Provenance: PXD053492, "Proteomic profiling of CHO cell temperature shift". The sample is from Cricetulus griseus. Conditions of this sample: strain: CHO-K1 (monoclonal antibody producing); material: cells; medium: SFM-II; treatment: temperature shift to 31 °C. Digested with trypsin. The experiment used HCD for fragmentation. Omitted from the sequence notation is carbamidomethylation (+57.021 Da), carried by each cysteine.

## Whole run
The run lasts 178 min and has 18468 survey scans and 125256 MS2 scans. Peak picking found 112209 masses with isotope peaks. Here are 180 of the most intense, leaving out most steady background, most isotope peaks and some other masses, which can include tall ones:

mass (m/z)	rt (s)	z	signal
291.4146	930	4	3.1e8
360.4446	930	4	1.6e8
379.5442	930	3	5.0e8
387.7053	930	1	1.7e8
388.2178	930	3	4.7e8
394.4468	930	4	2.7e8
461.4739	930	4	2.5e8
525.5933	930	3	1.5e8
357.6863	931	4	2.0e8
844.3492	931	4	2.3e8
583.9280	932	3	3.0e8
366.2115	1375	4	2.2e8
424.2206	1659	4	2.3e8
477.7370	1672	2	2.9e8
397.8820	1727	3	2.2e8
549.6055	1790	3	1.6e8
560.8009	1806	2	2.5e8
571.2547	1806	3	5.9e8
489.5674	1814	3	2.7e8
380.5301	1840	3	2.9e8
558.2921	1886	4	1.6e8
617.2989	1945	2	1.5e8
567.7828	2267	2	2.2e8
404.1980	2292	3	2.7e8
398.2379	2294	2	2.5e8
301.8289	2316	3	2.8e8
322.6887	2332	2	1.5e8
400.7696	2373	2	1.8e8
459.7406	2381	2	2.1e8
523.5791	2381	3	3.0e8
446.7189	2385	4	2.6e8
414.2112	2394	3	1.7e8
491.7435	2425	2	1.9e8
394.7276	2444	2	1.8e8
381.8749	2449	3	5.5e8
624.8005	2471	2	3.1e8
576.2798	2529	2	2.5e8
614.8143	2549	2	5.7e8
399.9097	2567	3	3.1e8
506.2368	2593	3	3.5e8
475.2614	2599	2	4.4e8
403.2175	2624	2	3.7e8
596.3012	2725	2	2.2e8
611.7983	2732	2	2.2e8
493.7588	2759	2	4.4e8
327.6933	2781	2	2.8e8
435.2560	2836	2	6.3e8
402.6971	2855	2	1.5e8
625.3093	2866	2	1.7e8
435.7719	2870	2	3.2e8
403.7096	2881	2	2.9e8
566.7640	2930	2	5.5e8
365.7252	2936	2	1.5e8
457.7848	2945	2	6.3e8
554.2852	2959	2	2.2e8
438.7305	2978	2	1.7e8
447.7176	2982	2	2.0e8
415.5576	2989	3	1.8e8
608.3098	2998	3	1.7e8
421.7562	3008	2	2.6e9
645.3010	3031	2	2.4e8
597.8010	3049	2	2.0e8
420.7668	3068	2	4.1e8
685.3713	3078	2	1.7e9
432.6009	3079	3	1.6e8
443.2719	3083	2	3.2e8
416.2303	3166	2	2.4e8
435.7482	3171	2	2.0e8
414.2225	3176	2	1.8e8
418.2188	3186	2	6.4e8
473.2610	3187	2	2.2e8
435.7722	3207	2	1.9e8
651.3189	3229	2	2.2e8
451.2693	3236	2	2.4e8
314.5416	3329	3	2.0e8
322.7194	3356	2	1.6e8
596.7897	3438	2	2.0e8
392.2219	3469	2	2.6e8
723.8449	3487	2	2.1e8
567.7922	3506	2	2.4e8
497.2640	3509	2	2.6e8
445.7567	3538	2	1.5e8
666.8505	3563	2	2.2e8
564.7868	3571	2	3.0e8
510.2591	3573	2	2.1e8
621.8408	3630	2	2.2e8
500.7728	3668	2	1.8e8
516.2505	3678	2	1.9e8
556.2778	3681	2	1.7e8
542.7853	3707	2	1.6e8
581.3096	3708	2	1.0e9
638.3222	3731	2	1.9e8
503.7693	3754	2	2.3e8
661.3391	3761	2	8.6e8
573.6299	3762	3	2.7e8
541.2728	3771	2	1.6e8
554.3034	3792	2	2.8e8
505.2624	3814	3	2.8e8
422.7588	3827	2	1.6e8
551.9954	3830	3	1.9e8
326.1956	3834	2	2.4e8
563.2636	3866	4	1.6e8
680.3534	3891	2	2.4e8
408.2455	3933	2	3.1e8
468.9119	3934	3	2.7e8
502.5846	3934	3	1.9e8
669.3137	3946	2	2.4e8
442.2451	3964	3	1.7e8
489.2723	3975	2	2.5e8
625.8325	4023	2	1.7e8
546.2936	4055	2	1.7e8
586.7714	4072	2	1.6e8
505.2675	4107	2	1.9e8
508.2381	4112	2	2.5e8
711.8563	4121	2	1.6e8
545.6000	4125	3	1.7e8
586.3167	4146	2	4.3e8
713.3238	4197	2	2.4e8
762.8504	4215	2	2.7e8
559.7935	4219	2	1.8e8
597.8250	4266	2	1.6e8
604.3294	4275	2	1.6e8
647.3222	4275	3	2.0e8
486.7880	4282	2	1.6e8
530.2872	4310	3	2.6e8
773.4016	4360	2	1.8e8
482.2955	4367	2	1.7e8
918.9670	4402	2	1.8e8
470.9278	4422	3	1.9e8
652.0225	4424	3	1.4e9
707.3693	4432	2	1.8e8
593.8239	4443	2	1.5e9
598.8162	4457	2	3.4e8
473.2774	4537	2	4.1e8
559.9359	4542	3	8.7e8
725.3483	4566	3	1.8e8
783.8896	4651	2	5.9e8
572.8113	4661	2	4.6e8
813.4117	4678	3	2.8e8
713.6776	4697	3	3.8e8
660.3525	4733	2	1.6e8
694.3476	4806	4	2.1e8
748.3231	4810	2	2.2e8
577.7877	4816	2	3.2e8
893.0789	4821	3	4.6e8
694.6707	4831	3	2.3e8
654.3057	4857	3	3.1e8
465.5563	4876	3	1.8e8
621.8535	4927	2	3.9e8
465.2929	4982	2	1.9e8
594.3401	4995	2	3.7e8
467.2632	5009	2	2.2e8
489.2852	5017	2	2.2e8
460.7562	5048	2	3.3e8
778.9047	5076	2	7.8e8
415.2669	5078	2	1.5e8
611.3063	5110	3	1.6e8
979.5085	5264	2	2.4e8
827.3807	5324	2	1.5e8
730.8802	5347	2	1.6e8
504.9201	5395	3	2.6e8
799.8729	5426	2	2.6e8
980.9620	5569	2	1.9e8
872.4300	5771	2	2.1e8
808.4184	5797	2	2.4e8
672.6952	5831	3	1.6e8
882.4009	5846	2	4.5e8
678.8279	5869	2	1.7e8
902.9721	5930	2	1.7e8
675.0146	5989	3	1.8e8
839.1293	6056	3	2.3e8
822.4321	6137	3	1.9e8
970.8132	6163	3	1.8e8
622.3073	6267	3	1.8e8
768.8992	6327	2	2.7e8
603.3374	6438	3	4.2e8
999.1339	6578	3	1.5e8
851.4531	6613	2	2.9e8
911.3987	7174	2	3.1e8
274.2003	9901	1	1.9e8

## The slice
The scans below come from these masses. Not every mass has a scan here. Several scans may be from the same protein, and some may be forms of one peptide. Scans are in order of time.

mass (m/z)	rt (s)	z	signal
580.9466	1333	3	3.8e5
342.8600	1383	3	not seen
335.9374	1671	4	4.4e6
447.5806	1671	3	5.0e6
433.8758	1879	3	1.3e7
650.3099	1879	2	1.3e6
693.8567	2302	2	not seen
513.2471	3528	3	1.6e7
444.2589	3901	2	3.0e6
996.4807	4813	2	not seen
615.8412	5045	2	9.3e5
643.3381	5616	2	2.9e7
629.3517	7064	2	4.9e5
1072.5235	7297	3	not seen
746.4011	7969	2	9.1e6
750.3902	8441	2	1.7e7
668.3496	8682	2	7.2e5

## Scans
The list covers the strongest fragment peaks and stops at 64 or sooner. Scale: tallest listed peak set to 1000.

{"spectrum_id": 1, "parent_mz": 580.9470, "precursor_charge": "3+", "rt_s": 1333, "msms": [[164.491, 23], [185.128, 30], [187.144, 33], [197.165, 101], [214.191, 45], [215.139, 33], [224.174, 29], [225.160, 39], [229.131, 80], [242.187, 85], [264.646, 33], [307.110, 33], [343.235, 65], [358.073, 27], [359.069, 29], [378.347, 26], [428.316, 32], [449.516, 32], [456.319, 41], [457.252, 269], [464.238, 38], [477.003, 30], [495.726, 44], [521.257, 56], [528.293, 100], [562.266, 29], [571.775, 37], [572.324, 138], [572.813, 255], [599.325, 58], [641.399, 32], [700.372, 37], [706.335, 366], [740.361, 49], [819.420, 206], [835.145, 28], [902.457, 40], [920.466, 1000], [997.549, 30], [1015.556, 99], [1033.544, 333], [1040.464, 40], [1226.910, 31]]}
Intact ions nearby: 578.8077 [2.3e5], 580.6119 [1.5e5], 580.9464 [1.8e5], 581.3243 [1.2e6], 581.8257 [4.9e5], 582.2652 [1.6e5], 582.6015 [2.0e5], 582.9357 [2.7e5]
Identified fragments: 457.252 -> y5 | 229.131 -> y5++ | 528.293 -> y6 +A | 264.646 -> y6++ | 599.325 -> y7 +A | 700.372 -> y8 +T | 740.361 -> b7 | 1040.464 -> b10 +QGD
Proposed peptides:
1) KGPQEAEQGDTAAPAGGR with an M+1 precursor (90%)
From: Chromosome transmission fidelity protein 18 homolog (Chtf18, G3HBV4)

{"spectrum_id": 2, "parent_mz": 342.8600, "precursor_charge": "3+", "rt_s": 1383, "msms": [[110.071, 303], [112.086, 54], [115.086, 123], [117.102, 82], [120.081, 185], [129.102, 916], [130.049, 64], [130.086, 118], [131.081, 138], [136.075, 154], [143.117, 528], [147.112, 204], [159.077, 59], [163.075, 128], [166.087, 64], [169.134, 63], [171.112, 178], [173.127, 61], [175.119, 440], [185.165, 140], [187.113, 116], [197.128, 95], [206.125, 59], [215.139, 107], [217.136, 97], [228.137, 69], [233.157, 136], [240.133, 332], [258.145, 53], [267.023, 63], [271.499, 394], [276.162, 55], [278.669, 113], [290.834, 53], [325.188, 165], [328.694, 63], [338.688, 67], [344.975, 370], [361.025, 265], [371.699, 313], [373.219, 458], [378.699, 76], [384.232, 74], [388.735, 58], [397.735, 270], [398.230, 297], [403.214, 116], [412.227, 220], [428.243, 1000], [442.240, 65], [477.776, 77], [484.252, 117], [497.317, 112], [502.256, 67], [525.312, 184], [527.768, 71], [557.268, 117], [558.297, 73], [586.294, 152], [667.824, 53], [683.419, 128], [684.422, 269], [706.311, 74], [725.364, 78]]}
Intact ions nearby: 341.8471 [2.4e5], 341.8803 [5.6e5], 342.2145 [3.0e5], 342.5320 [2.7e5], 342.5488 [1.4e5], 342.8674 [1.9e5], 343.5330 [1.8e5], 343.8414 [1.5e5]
Identified fragments: 175.119 -> y1 +R | 276.162 -> y2 +T | 373.219 -> y3 +P | 187.113 -> y3++ | 502.256 -> y4 +E | 412.227 -> b4 | 525.312 -> b5 +I | 484.252 -> y4-H2O | 384.232 -> a4 | 497.317 -> a5 | 112.086 -> R-NH3 immonium
Proposed peptides:
1) ARPSIEPTR (90%)
From: Chromosome transmission fidelity protein 18 homolog (Chtf18, G3HBV4)

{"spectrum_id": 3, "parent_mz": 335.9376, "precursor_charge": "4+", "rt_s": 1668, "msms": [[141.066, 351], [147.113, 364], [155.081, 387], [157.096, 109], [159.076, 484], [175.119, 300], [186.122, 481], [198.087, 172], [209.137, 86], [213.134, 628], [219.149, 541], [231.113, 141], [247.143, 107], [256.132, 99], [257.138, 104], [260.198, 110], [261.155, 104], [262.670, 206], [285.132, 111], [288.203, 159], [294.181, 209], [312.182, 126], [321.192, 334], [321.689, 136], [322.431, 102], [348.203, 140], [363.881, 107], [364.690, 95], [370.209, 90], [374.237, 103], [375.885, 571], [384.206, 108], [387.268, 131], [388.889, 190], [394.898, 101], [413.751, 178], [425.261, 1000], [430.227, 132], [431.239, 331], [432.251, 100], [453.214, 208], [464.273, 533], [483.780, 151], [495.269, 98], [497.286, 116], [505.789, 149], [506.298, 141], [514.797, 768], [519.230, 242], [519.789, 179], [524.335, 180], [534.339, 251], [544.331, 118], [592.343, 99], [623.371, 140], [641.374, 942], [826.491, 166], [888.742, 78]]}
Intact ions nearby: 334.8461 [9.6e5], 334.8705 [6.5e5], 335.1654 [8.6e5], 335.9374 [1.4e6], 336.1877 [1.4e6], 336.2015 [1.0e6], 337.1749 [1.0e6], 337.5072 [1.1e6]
Identified fragments: 147.113 -> y1 +K | 294.181 -> y2 +F | 431.239 -> y3 +H | 641.374 -> y5 +PL | 321.192 -> y5++ | 826.491 -> y7 +GK | 413.751 -> y7++ | 464.273 -> y8++ +T | 514.797 -> y9++ +T | 375.885 -> y10+++ +P | 159.076 -> b2 +GT | 505.789 -> y9-H2O++ | 141.066 -> b2-H2O | 198.087 -> b3-H2O | 155.081 -> internal GP | 186.122 -> internal GK | 257.138 -> internal HF-CO | 285.132 -> internal HF | 348.203 -> internal PLH | 495.269 -> internal PLHF
Proposed peptides:
1) GTGPTTGKPLHFK (99%)
From: Peptidyl-prolyl cis-trans isomerase D (LOC100752921, A0A3L7IHP4)

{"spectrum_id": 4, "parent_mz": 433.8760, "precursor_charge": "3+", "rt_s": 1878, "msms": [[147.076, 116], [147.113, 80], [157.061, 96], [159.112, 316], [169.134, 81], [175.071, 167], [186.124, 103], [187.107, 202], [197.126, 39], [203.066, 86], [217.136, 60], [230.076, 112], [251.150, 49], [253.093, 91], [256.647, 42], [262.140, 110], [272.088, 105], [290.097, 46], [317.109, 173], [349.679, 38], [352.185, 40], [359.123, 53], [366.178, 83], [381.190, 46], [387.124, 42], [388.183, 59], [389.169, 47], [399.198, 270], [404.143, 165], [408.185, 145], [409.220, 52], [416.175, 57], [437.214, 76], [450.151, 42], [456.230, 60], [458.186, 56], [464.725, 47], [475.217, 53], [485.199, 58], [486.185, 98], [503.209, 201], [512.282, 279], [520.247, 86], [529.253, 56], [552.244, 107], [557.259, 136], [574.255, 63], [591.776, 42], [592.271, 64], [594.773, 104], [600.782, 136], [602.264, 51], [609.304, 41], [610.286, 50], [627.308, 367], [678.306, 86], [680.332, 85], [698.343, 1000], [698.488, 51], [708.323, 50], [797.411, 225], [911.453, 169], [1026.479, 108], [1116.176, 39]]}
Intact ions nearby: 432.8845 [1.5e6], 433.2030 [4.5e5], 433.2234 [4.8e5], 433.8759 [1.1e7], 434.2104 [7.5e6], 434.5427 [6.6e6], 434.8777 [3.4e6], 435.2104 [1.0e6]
Identified fragments: 147.113 -> y1 +K | 262.140 -> y2 +D | 399.198 -> y3 +H | 512.282 -> y4 +L | 256.647 -> y4++ | 627.308 -> y5 +D | 698.343 -> y6 +A | 349.679 -> y6++ | 797.411 -> y7 +V | 911.453 -> y8 +N | 456.230 -> y8++ | 1026.479 -> y9 +D | 557.259 -> y10++ +S | 600.782 -> y11++ +S | 187.107 -> b2 +VS | 389.169 -> b4 +SD | 503.209 -> b5 +N | 381.190 -> y3-H2O | 609.304 -> y5-H2O | 610.286 -> y5-NH3 | 680.332 -> y6-H2O | 591.776 -> y11-H2O++ | 592.271 -> y11-NH3++ | 485.199 -> b5-H2O | 486.185 -> b5-NH3 | 159.112 -> a2 | 475.217 -> a5 | 147.076 -> internal SS-CO | 157.061 -> internal SS-H2O | 175.071 -> internal SS | 203.066 -> internal SD | 230.076 -> internal DN | 251.150 -> internal LH | 253.093 -> internal HD | 272.088 -> internal SSD-H2O | 290.097 -> internal SSD | 317.109 -> internal SDN | 366.178 -> internal DLH | 404.143 -> internal SSDN | 416.175 -> internal SDNV | 437.214 -> internal ADLH
Proposed peptides:
1) VSSDNVADLHDK (99%)
From: Proteasome subunit beta (Psmb5, G3HRD9)

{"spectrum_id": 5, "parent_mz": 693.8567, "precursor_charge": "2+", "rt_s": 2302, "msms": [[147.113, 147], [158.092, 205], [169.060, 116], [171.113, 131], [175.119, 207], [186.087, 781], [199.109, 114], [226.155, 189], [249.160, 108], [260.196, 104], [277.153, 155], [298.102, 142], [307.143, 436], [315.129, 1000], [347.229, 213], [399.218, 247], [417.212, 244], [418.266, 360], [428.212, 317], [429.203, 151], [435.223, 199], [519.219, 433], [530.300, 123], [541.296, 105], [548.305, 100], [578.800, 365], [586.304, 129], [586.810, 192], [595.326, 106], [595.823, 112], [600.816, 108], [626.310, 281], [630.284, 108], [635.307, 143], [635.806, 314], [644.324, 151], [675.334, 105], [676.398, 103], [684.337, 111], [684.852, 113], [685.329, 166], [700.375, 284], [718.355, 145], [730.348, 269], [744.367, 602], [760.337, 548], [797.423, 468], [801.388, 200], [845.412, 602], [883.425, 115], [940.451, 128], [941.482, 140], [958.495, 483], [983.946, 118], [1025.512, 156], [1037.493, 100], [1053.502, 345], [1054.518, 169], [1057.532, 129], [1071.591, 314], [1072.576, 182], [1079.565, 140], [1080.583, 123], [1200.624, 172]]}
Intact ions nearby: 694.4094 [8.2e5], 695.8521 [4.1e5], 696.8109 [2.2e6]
Identified fragments: 147.113 -> y1 +K | 307.143 -> y2 +C | 519.219 -> y4 +PD | 744.367 -> y6 +PK | 845.412 -> y7 +T | 958.495 -> y8 +L | 1071.591 -> y9 +I | 1200.624 -> y10 +E | 600.816 -> y10++ | 186.087 -> b2 +NA | 315.129 -> b3 +E | 428.212 -> b4 +I | 541.296 -> b5 +L | 1079.565 -> b10 | 630.284 -> y5-NH3 | 169.060 -> b2-NH3 | 298.102 -> b3-NH3 | 158.092 -> a2 | 171.113 -> internal TP-CO | 199.109 -> internal TP | 226.155 -> internal PK
Proposed peptides:
1) NAEILTPKPDCK with an M+1 precursor (99%)
From: RAB6-interacting golgin (Gorab, G3HPM4)

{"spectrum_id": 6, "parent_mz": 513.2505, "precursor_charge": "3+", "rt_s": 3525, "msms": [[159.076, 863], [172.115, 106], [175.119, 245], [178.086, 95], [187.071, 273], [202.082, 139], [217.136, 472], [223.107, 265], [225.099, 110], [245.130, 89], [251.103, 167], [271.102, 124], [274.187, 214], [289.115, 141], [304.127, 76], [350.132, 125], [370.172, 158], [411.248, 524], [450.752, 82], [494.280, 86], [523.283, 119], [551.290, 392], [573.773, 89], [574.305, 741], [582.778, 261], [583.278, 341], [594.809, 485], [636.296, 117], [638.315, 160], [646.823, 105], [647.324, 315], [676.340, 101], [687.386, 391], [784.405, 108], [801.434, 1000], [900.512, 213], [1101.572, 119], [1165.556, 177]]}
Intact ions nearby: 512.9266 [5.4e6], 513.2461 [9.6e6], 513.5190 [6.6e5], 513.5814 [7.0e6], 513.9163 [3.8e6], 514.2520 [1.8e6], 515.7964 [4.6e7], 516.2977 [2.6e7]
Identified fragments: 175.119 -> y1 +R | 274.187 -> y2 +V | 411.248 -> y3 +H | 574.305 -> y4 +Y | 687.386 -> y5 +L | 801.434 -> y6 +N | 900.512 -> y7 +V | 450.752 -> y7++ | 494.280 -> y8++ +S | 1101.572 -> y10 +GG | 551.290 -> y10++ | 594.809 -> y11++ +S | 676.340 -> y12++ +Y | 187.071 -> b2 +DA | 350.132 -> b3 +Y | 784.405 -> y6-NH3 | 159.076 -> a2 | 202.082 -> internal SGG | 223.107 -> internal YS-CO | 251.103 -> internal YS | 289.115 -> internal SGGS
Proposed peptides:
1) DAYSGGSVNLYHVR (99%)
From: Proteasome subunit beta (Psmb5, G3HRD9)

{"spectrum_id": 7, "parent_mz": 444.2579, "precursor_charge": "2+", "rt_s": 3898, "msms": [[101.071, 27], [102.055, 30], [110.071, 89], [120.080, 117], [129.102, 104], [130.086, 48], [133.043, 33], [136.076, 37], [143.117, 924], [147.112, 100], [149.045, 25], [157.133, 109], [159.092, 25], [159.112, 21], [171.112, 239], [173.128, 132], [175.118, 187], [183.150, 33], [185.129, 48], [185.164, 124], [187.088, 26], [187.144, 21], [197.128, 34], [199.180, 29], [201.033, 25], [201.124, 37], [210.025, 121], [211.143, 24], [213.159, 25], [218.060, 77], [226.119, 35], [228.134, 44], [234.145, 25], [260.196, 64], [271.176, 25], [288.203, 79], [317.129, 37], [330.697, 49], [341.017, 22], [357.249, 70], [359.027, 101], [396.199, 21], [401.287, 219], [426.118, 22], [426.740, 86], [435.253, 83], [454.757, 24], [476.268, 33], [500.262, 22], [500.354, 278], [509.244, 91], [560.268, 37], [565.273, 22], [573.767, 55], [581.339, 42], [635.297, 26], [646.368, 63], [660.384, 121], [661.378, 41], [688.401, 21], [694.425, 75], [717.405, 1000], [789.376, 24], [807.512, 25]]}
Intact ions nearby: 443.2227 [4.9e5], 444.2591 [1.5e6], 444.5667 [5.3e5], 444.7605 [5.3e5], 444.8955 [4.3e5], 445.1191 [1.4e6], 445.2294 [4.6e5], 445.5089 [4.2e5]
Identified fragments: 175.118 -> y1 +R | 288.203 -> y2 +I | 401.287 -> y3 +L | 500.354 -> y4 +V | 660.384 -> y5 +C | 330.697 -> y5++ | 717.405 -> y6 +G | 171.112 -> b2 +GL | 228.134 -> b3 +G | 271.176 -> y2-NH3 | 143.117 -> a2 | 435.253 -> p-H2O++ | 185.164 -> internal VL-CO | 213.159 -> internal VL | 218.060 -> internal GC | 317.129 -> internal GCV | 133.043 -> C(cam) immonium
Proposed peptides:
1) GLGCVLIR (99%)
From: Adenine phosphoribosyltransferase (APRT, P47952)

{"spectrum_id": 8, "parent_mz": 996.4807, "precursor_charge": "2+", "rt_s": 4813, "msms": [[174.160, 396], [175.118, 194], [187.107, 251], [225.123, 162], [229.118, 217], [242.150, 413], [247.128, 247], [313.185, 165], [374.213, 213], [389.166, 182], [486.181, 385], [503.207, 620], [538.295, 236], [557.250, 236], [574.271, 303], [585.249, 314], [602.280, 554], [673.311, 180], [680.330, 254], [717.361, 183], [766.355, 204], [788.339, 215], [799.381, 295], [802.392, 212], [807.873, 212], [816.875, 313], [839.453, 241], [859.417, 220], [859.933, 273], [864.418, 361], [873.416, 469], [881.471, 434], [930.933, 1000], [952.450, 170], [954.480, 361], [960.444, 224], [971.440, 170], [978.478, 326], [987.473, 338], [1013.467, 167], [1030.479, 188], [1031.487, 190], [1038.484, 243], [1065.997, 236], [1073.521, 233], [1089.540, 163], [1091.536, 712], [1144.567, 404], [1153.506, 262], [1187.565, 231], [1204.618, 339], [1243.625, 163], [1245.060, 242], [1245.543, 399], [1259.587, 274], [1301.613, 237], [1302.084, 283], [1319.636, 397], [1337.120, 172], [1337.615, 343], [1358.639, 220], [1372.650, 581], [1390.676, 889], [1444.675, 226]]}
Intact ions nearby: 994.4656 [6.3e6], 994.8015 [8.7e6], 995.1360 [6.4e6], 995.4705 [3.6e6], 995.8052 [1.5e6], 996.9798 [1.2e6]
Against scan 4, the neutral mass is about 692.34 Da heavier. Recurring here: that scan's b2, b4 and b5. Shifted by that mass: scan 4's y1 to 839.453 (y7 here), y2 to 954.480 (y8 here), y3 to 1091.536 (y9 here), y4 to 1204.618 (y10 here), y5 to 1319.636 (y11 here).
Identified fragments: 247.128 -> y2 +DL | 839.453 -> y7 | 954.480 -> y8 +D | 1091.536 -> y9 +H | 1204.618 -> y10 +L | 1319.636 -> y11 +D | 1390.676 -> y12 +A | 802.392 -> y14++ +NV | 187.107 -> b2 +VS | 389.166 -> b4 +SD | 503.207 -> b5 +N | 602.280 -> b6 +V | 673.311 -> b7 +A | 788.339 -> b8 +D | 1038.484 -> b10 +LH | 1153.506 -> b11 +D | 1444.675 -> b13 +KY | 766.355 -> b14++ +S | 816.875 -> b15++ +T | 873.416 -> b16++ +L | 930.933 -> b17++ +D | 229.118 -> y2-H2O | 1073.521 -> y9-H2O | 1301.613 -> y11-H2O | 1372.650 -> y12-H2O | 486.181 -> b5-NH3 | 585.249 -> b6-NH3 | 807.873 -> b15-H2O++ | 864.418 -> b16-H2O++ | 987.473 -> p-H2O++
Proposed peptides:
1) VSSDNVADLHDKYSTLDL (99%)
From: Proteasome subunit beta (Psmb5, G3HRD9)

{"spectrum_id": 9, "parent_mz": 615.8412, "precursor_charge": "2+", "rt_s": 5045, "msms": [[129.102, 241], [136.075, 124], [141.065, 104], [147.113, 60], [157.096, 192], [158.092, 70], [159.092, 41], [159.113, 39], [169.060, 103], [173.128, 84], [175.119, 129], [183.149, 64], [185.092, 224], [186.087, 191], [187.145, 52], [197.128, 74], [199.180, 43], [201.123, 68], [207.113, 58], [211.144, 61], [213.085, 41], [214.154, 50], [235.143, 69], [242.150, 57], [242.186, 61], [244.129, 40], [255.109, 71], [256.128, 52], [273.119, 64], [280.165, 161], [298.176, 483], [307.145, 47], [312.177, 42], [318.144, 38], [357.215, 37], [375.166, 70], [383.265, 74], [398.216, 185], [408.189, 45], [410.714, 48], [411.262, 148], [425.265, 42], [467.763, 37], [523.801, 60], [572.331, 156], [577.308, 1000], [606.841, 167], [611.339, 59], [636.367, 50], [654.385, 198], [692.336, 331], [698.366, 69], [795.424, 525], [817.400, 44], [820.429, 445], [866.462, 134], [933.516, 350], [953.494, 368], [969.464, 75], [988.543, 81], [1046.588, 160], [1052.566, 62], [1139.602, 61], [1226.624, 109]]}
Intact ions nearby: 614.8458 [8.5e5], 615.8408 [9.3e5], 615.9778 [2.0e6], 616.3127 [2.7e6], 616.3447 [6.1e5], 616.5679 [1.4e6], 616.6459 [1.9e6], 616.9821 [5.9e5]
Identified fragments: 175.119 -> y1 +R | 577.308 -> y5 | 692.336 -> y6 +D | 820.429 -> y7 +K | 410.714 -> y7++ | 933.516 -> y8 +L | 1046.588 -> y9 +L | 523.801 -> y9++ | 572.331 -> y10++ +P | 185.092 -> b2 +SP | 298.176 -> b3 +L | 411.262 -> b4 +L | 654.385 -> b6 +KD | 158.092 -> y1-NH3 | 280.165 -> b3-H2O | 636.367 -> b6-H2O | 157.096 -> a2 | 383.265 -> a4 | 606.841 -> p-H2O++ | 183.149 -> internal PL-CO | 211.144 -> internal PL | 213.085 -> internal DP | 242.186 -> internal LK | 244.129 -> internal KD | 256.128 -> internal PAS | 357.215 -> internal LKD
Proposed peptides:
1) SPLLKDPASFR (99%)
From: Adenine phosphoribosyltransferase (APRT, P47952)

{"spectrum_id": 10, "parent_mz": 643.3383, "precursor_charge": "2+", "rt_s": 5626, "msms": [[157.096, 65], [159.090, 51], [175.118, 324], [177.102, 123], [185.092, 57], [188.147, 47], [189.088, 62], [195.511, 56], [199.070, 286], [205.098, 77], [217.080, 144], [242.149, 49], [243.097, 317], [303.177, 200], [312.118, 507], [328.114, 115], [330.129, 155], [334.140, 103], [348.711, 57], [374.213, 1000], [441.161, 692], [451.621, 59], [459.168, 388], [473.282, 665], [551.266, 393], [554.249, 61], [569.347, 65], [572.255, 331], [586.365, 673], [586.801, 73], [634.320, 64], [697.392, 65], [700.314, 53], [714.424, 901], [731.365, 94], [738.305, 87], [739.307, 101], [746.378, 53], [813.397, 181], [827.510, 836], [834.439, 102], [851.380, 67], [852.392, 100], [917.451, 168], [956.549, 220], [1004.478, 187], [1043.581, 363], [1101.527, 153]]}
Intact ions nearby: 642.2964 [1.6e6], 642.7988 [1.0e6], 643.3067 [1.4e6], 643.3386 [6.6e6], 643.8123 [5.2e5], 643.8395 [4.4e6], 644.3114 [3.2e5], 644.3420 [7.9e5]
Identified fragments: 175.118 -> y1 +R | 303.177 -> y2 +Q | 374.213 -> y3 +A | 473.282 -> y4 +V | 586.365 -> y5 +L | 714.424 -> y6 +Q | 827.510 -> y7 +L | 956.549 -> y8 +E | 1043.581 -> y9 +S | 243.097 -> b2 +[Acetyl]-AE | 330.129 -> b3 +S | 459.168 -> b4 +E | 572.255 -> b5 +L | 700.314 -> b6 +Q | 813.397 -> b7 +L | 697.392 -> y6-NH3 | 312.118 -> b3-H2O | 441.161 -> b4-H2O | 554.249 -> b5-H2O | 189.088 -> internal ES-CO | 199.070 -> internal ES-H2O | 217.080 -> internal ES | 242.149 -> internal LQ
Proposed peptides:
1) [Acetyl]-AESELQLVAQR (99%)
From: Adenine phosphoribosyltransferase (APRT, P47952)

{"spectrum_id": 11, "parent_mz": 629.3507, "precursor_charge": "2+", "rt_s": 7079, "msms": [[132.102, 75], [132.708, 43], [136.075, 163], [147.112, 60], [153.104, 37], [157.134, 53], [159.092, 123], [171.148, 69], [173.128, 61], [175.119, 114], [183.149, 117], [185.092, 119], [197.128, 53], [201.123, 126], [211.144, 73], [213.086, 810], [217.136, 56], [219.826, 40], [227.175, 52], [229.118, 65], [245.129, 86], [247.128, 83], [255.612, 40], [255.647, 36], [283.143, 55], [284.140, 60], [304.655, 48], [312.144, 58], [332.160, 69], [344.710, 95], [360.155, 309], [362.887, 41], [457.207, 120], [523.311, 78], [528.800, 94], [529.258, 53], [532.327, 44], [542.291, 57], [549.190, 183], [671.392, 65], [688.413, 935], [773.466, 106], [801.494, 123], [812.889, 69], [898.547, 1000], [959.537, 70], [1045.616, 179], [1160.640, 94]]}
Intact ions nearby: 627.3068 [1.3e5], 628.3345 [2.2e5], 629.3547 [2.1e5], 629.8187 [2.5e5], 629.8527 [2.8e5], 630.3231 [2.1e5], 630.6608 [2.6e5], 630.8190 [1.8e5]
Identified fragments: 175.119 -> y1 +R | 688.413 -> y6 | 344.710 -> y6++ | 801.494 -> y7 +I | 898.547 -> y8 +P | 1045.616 -> y9 +F | 523.311 -> y9++ | 1160.640 -> y10 +D | 213.086 -> b2 +PD | 360.155 -> b3 +F | 457.207 -> b4 +P | 671.392 -> y6-NH3 | 185.092 -> a2 | 332.160 -> a3 | 183.149 -> internal PI-CO | 211.144 -> internal PI | 245.129 -> internal FP
Proposed peptides:
1) PDFPIPGVLFR (99%)
From: Adenine phosphoribosyltransferase (APRT, P47952)

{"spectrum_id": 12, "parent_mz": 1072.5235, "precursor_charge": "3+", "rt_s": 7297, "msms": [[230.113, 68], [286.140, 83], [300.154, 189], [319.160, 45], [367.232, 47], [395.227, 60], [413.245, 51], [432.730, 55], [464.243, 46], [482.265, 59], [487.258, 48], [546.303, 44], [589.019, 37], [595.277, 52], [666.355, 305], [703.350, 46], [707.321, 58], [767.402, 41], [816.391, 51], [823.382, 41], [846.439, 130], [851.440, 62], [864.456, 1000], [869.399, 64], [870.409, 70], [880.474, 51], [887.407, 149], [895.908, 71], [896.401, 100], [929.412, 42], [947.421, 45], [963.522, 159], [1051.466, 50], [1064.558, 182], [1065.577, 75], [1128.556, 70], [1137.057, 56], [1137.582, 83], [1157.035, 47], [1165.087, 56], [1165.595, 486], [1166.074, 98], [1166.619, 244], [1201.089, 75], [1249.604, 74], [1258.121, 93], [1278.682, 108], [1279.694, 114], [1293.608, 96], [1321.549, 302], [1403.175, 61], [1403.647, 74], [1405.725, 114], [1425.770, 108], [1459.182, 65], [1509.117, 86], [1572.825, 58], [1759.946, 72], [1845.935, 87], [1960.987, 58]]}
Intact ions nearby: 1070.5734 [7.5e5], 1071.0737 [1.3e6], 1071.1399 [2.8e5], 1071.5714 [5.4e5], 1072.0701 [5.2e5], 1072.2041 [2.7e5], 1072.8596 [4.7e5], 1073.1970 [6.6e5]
Identified fragments: 319.160 -> y3 +DGK | 666.355 -> y6 +PHL | 767.402 -> y7 +T | 864.456 -> y8 +P | 432.730 -> y8++ | 963.522 -> y9 +V | 482.265 -> y9++ | 1064.558 -> y10 +T | 1425.770 -> y13 +FIT | 1572.825 -> y14 +F | 851.440 -> y15++ +Q[Deamidated] | 1845.935 -> y17 +GS | 1165.087 -> y22++ | 300.154 -> b3 +EGL | 816.391 -> b8 | 846.439 -> y8-H2O | 395.227 -> b4-H2O | 870.409 -> b9-NH3 | 286.140 -> internal LDG | 546.303 -> internal PTPHL
Proposed peptides:
1) EGLLSMANAGPNTNGSQ[Deamidated]FFITTVPTPHLDGK (50%)
2) EGLLSMANAGPNTN[Deamidated]GSQFFITTVPTPHLDGK (40%)
3) EGLLSMANAGPN[Deamidated]TNGSQFFITTVPTPHLDGK (5%)
Same sequence; the site is what is uncertain.
From: Peptidyl-prolyl cis-trans isomerase D (LOC100752921, A0A3L7IHP4)

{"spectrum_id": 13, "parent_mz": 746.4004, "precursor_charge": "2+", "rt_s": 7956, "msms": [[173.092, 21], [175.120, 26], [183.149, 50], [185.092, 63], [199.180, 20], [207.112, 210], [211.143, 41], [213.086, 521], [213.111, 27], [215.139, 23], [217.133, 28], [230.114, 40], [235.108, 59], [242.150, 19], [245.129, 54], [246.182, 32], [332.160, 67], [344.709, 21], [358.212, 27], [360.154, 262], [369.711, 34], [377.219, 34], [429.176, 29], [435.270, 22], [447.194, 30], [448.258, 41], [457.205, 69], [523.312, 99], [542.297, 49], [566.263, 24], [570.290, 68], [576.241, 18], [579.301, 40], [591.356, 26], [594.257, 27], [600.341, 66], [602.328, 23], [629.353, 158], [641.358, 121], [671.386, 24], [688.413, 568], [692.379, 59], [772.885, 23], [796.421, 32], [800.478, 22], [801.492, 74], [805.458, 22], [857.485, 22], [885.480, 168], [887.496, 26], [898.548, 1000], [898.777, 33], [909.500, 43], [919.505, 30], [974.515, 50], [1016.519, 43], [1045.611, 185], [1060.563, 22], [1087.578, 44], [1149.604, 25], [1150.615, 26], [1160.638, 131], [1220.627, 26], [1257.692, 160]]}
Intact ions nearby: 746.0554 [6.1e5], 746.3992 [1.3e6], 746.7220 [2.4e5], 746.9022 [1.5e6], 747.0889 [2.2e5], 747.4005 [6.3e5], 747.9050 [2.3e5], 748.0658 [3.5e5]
Compared with scan 11, the neutral mass is about 234.10 Da heavier. Shared peaks include scan 11's y1, y6, y6++, y7, y8, y9, y9++ and y10. Shifted by that mass: scan 11's b2 to 447.194 (b4 here), b3 to 594.257 (b5 here).
Identified fragments: 175.120 -> y1 +R | 435.270 -> y3 +LF | 591.356 -> y5 +GV | 688.413 -> y6 +P | 344.709 -> y6++ | 801.492 -> y7 +I | 898.548 -> y8 +P | 1045.611 -> y9 +F | 523.312 -> y9++ | 1160.638 -> y10 +D | 1257.692 -> y11 +P | 629.353 -> y11++ | 235.108 -> b2 +SF | 332.160 -> b3 +P | 447.194 -> b4 +D | 594.257 -> b5 +F | 671.386 -> y6-NH3 | 429.176 -> b4-H2O | 576.241 -> b5-H2O | 207.112 -> a2 | 566.263 -> a5 | 183.149 -> internal PI-CO | 185.092 -> internal PD-CO | 211.143 -> internal PI | 213.086 -> internal PD | 217.133 -> internal FP-CO | 245.129 -> internal FP | 358.212 -> internal FPI | 360.154 -> internal FPD | 457.205 -> internal PDFP | 570.290 -> internal PDFPI
Proposed peptides:
1) SFPDFPIPGVLFR (99%)
From: Adenine phosphoribosyltransferase (APRT, P47952)
Likely co-fragmented peptide: IREELPFMATENIIMAMVK/3 at m/z 746.05, with 246.182 -> y2 | 377.219 -> y3 | 448.258 -> y4 | 579.301 -> y5 | 641.358 -> b5 | 692.379 -> y6 | 885.480 -> b7 | 919.505 -> y8 | 1016.519 -> b8 | 1149.604 -> y10 | 1220.627 -> y11

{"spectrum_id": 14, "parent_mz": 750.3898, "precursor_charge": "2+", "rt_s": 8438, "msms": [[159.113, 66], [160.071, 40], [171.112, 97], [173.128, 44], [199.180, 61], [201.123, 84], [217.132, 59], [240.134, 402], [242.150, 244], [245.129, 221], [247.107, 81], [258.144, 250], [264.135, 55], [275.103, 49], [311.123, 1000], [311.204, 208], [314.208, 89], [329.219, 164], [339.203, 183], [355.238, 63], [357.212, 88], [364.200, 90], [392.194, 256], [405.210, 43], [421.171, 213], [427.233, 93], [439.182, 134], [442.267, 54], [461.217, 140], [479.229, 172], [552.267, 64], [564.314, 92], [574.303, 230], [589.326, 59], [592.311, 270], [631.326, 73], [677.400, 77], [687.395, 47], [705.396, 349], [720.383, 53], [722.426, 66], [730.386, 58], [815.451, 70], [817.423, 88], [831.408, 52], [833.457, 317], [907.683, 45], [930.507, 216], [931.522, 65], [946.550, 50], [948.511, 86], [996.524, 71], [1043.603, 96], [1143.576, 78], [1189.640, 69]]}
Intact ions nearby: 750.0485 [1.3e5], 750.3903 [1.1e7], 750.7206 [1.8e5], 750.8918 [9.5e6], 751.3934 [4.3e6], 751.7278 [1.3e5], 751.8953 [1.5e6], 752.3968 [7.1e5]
Identified fragments: 311.123 -> y2 +YE | 439.182 -> y3 +Q | 552.267 -> y4 +L | 1143.576 -> y9 | 171.112 -> b2 +LG | 258.144 -> b3 +S | 357.212 -> b4 +V | 948.511 -> b9 | 421.171 -> y3-H2O | 240.134 -> b3-H2O | 339.203 -> b4-H2O | 730.386 -> b7-H2O | 817.423 -> b8-H2O | 930.507 -> b9-H2O | 329.219 -> a4 | 173.128 -> internal SL-CO | 201.123 -> internal SL | 217.132 -> internal PF-CO | 242.150 -> internal LQ | 245.129 -> internal PF | 314.208 -> internal SLL | 392.194 -> internal PFF | 405.210 -> internal LQY | 442.267 -> internal SLLQ | 479.229 -> internal PFFS | 592.311 -> internal PFFSL | 705.396 -> internal PFFSLL
Proposed peptides:
1) LGSVPFFSLLQYE (99%)
From: Adenine phosphoribosyltransferase (APRT, P47952)

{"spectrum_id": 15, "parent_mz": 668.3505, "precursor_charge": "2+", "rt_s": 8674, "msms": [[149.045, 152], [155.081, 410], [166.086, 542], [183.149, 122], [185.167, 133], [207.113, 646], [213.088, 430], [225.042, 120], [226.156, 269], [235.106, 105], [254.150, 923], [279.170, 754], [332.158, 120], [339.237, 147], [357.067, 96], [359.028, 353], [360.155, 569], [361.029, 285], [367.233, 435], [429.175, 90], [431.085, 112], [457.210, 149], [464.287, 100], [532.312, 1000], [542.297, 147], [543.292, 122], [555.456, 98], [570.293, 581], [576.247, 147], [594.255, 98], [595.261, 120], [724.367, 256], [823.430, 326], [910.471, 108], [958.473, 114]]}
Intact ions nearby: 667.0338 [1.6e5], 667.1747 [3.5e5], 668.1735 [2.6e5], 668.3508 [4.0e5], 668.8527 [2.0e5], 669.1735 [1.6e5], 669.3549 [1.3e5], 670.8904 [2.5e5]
Relative to scan 13, the neutral mass is about 156.10 Da lighter. Shared peaks include scan 13's b2, b3 and b5. Moved by the same mass: scan 13's y3 to 279.170 (y2 here), y6 to 532.312 (y5 here).
Identified fragments: 166.086 -> y1 +F | 279.170 -> y2 +L | 532.312 -> y5 +PGV | 235.106 -> b2 +SF | 332.158 -> b3 +P | 594.255 -> b5 +DF | 958.473 -> b9 | 429.175 -> b4-H2O | 576.247 -> b5-H2O | 207.113 -> a2 | 254.150 -> internal PGV | 360.155 -> internal FPD | 367.233 -> internal IPGV | 457.210 -> internal PDFP | 464.287 -> internal PIPGV | 570.293 -> internal PDFPI
Proposed peptides:
1) SFPDFPIPGVLF (99%)
From: Adenine phosphoribosyltransferase (APRT, P47952)

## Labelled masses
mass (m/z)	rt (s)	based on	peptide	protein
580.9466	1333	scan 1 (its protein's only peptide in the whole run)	KGPQEAEQGDTAAPAGGR with an M+1 precursor	Chtf18 (rests on one peptide)
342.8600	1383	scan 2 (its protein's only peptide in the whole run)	ARPSIEPTR	Chtf18 (rests on one peptide)
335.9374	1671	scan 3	GTGPTTGKPLHFK	Peptidyl-prolyl cis-trans isomerase D (A0A3L7IHP4)
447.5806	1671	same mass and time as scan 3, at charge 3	GTGPTTGKPLHFK	Peptidyl-prolyl cis-trans isomerase D (A0A3L7IHP4)
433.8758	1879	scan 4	VSSDNVADLHDK	Psmb5
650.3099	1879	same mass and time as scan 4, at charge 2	VSSDNVADLHDK	Psmb5
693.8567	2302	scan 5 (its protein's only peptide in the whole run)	NAEILTPKPDCK with an M+1 precursor	Gorab (rests on one peptide)
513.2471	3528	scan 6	DAYSGGSVNLYHVR	Psmb5
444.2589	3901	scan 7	GLGCVLIR	APRT
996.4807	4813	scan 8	VSSDNVADLHDKYSTLDL	Psmb5
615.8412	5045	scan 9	SPLLKDPASFR	APRT
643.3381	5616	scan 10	[Acetyl]-AESELQLVAQR	APRT
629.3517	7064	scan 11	PDFPIPGVLFR	APRT
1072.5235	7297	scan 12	EGLLSMANAGPNTNGSQ[Deamidated]FFITTVPTPHLDGK (site uncertain)	Peptidyl-prolyl cis-trans isomerase D (A0A3L7IHP4)
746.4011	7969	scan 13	SFPDFPIPGVLFR	APRT
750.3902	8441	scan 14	LGSVPFFSLLQYE	APRT
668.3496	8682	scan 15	SFPDFPIPGVLF	APRT

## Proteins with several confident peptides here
- Scans 1 and 2: 2 peptides of Chromosome transmission fidelity protein 18 homolog (Chtf18, G3HBV4). These scans cover residues 319-327 and 449-466 of its 968 residues.
- Scans 3 and 12: 2 peptides of Peptidyl-prolyl cis-trans isomerase D (LOC100752921, A0A3L7IHP4). These scans cover residues 57-69 and 115-145 of its 370 residues.
- Scans 4, 6 and 8: 3 peptides of Proteasome subunit beta (Psmb5, G3HRD9). These scans cover residues 226-239 and 246-263 of its 263 residues.
- Scans 7, 9, 10, 11, 13, 14 and 15: 7 peptides of Adenine phosphoribosyltransferase (APRT, P47952). These scans cover residues 2-12, 15-27, 30-40, 80-87 and 168-180 of its 180 residues.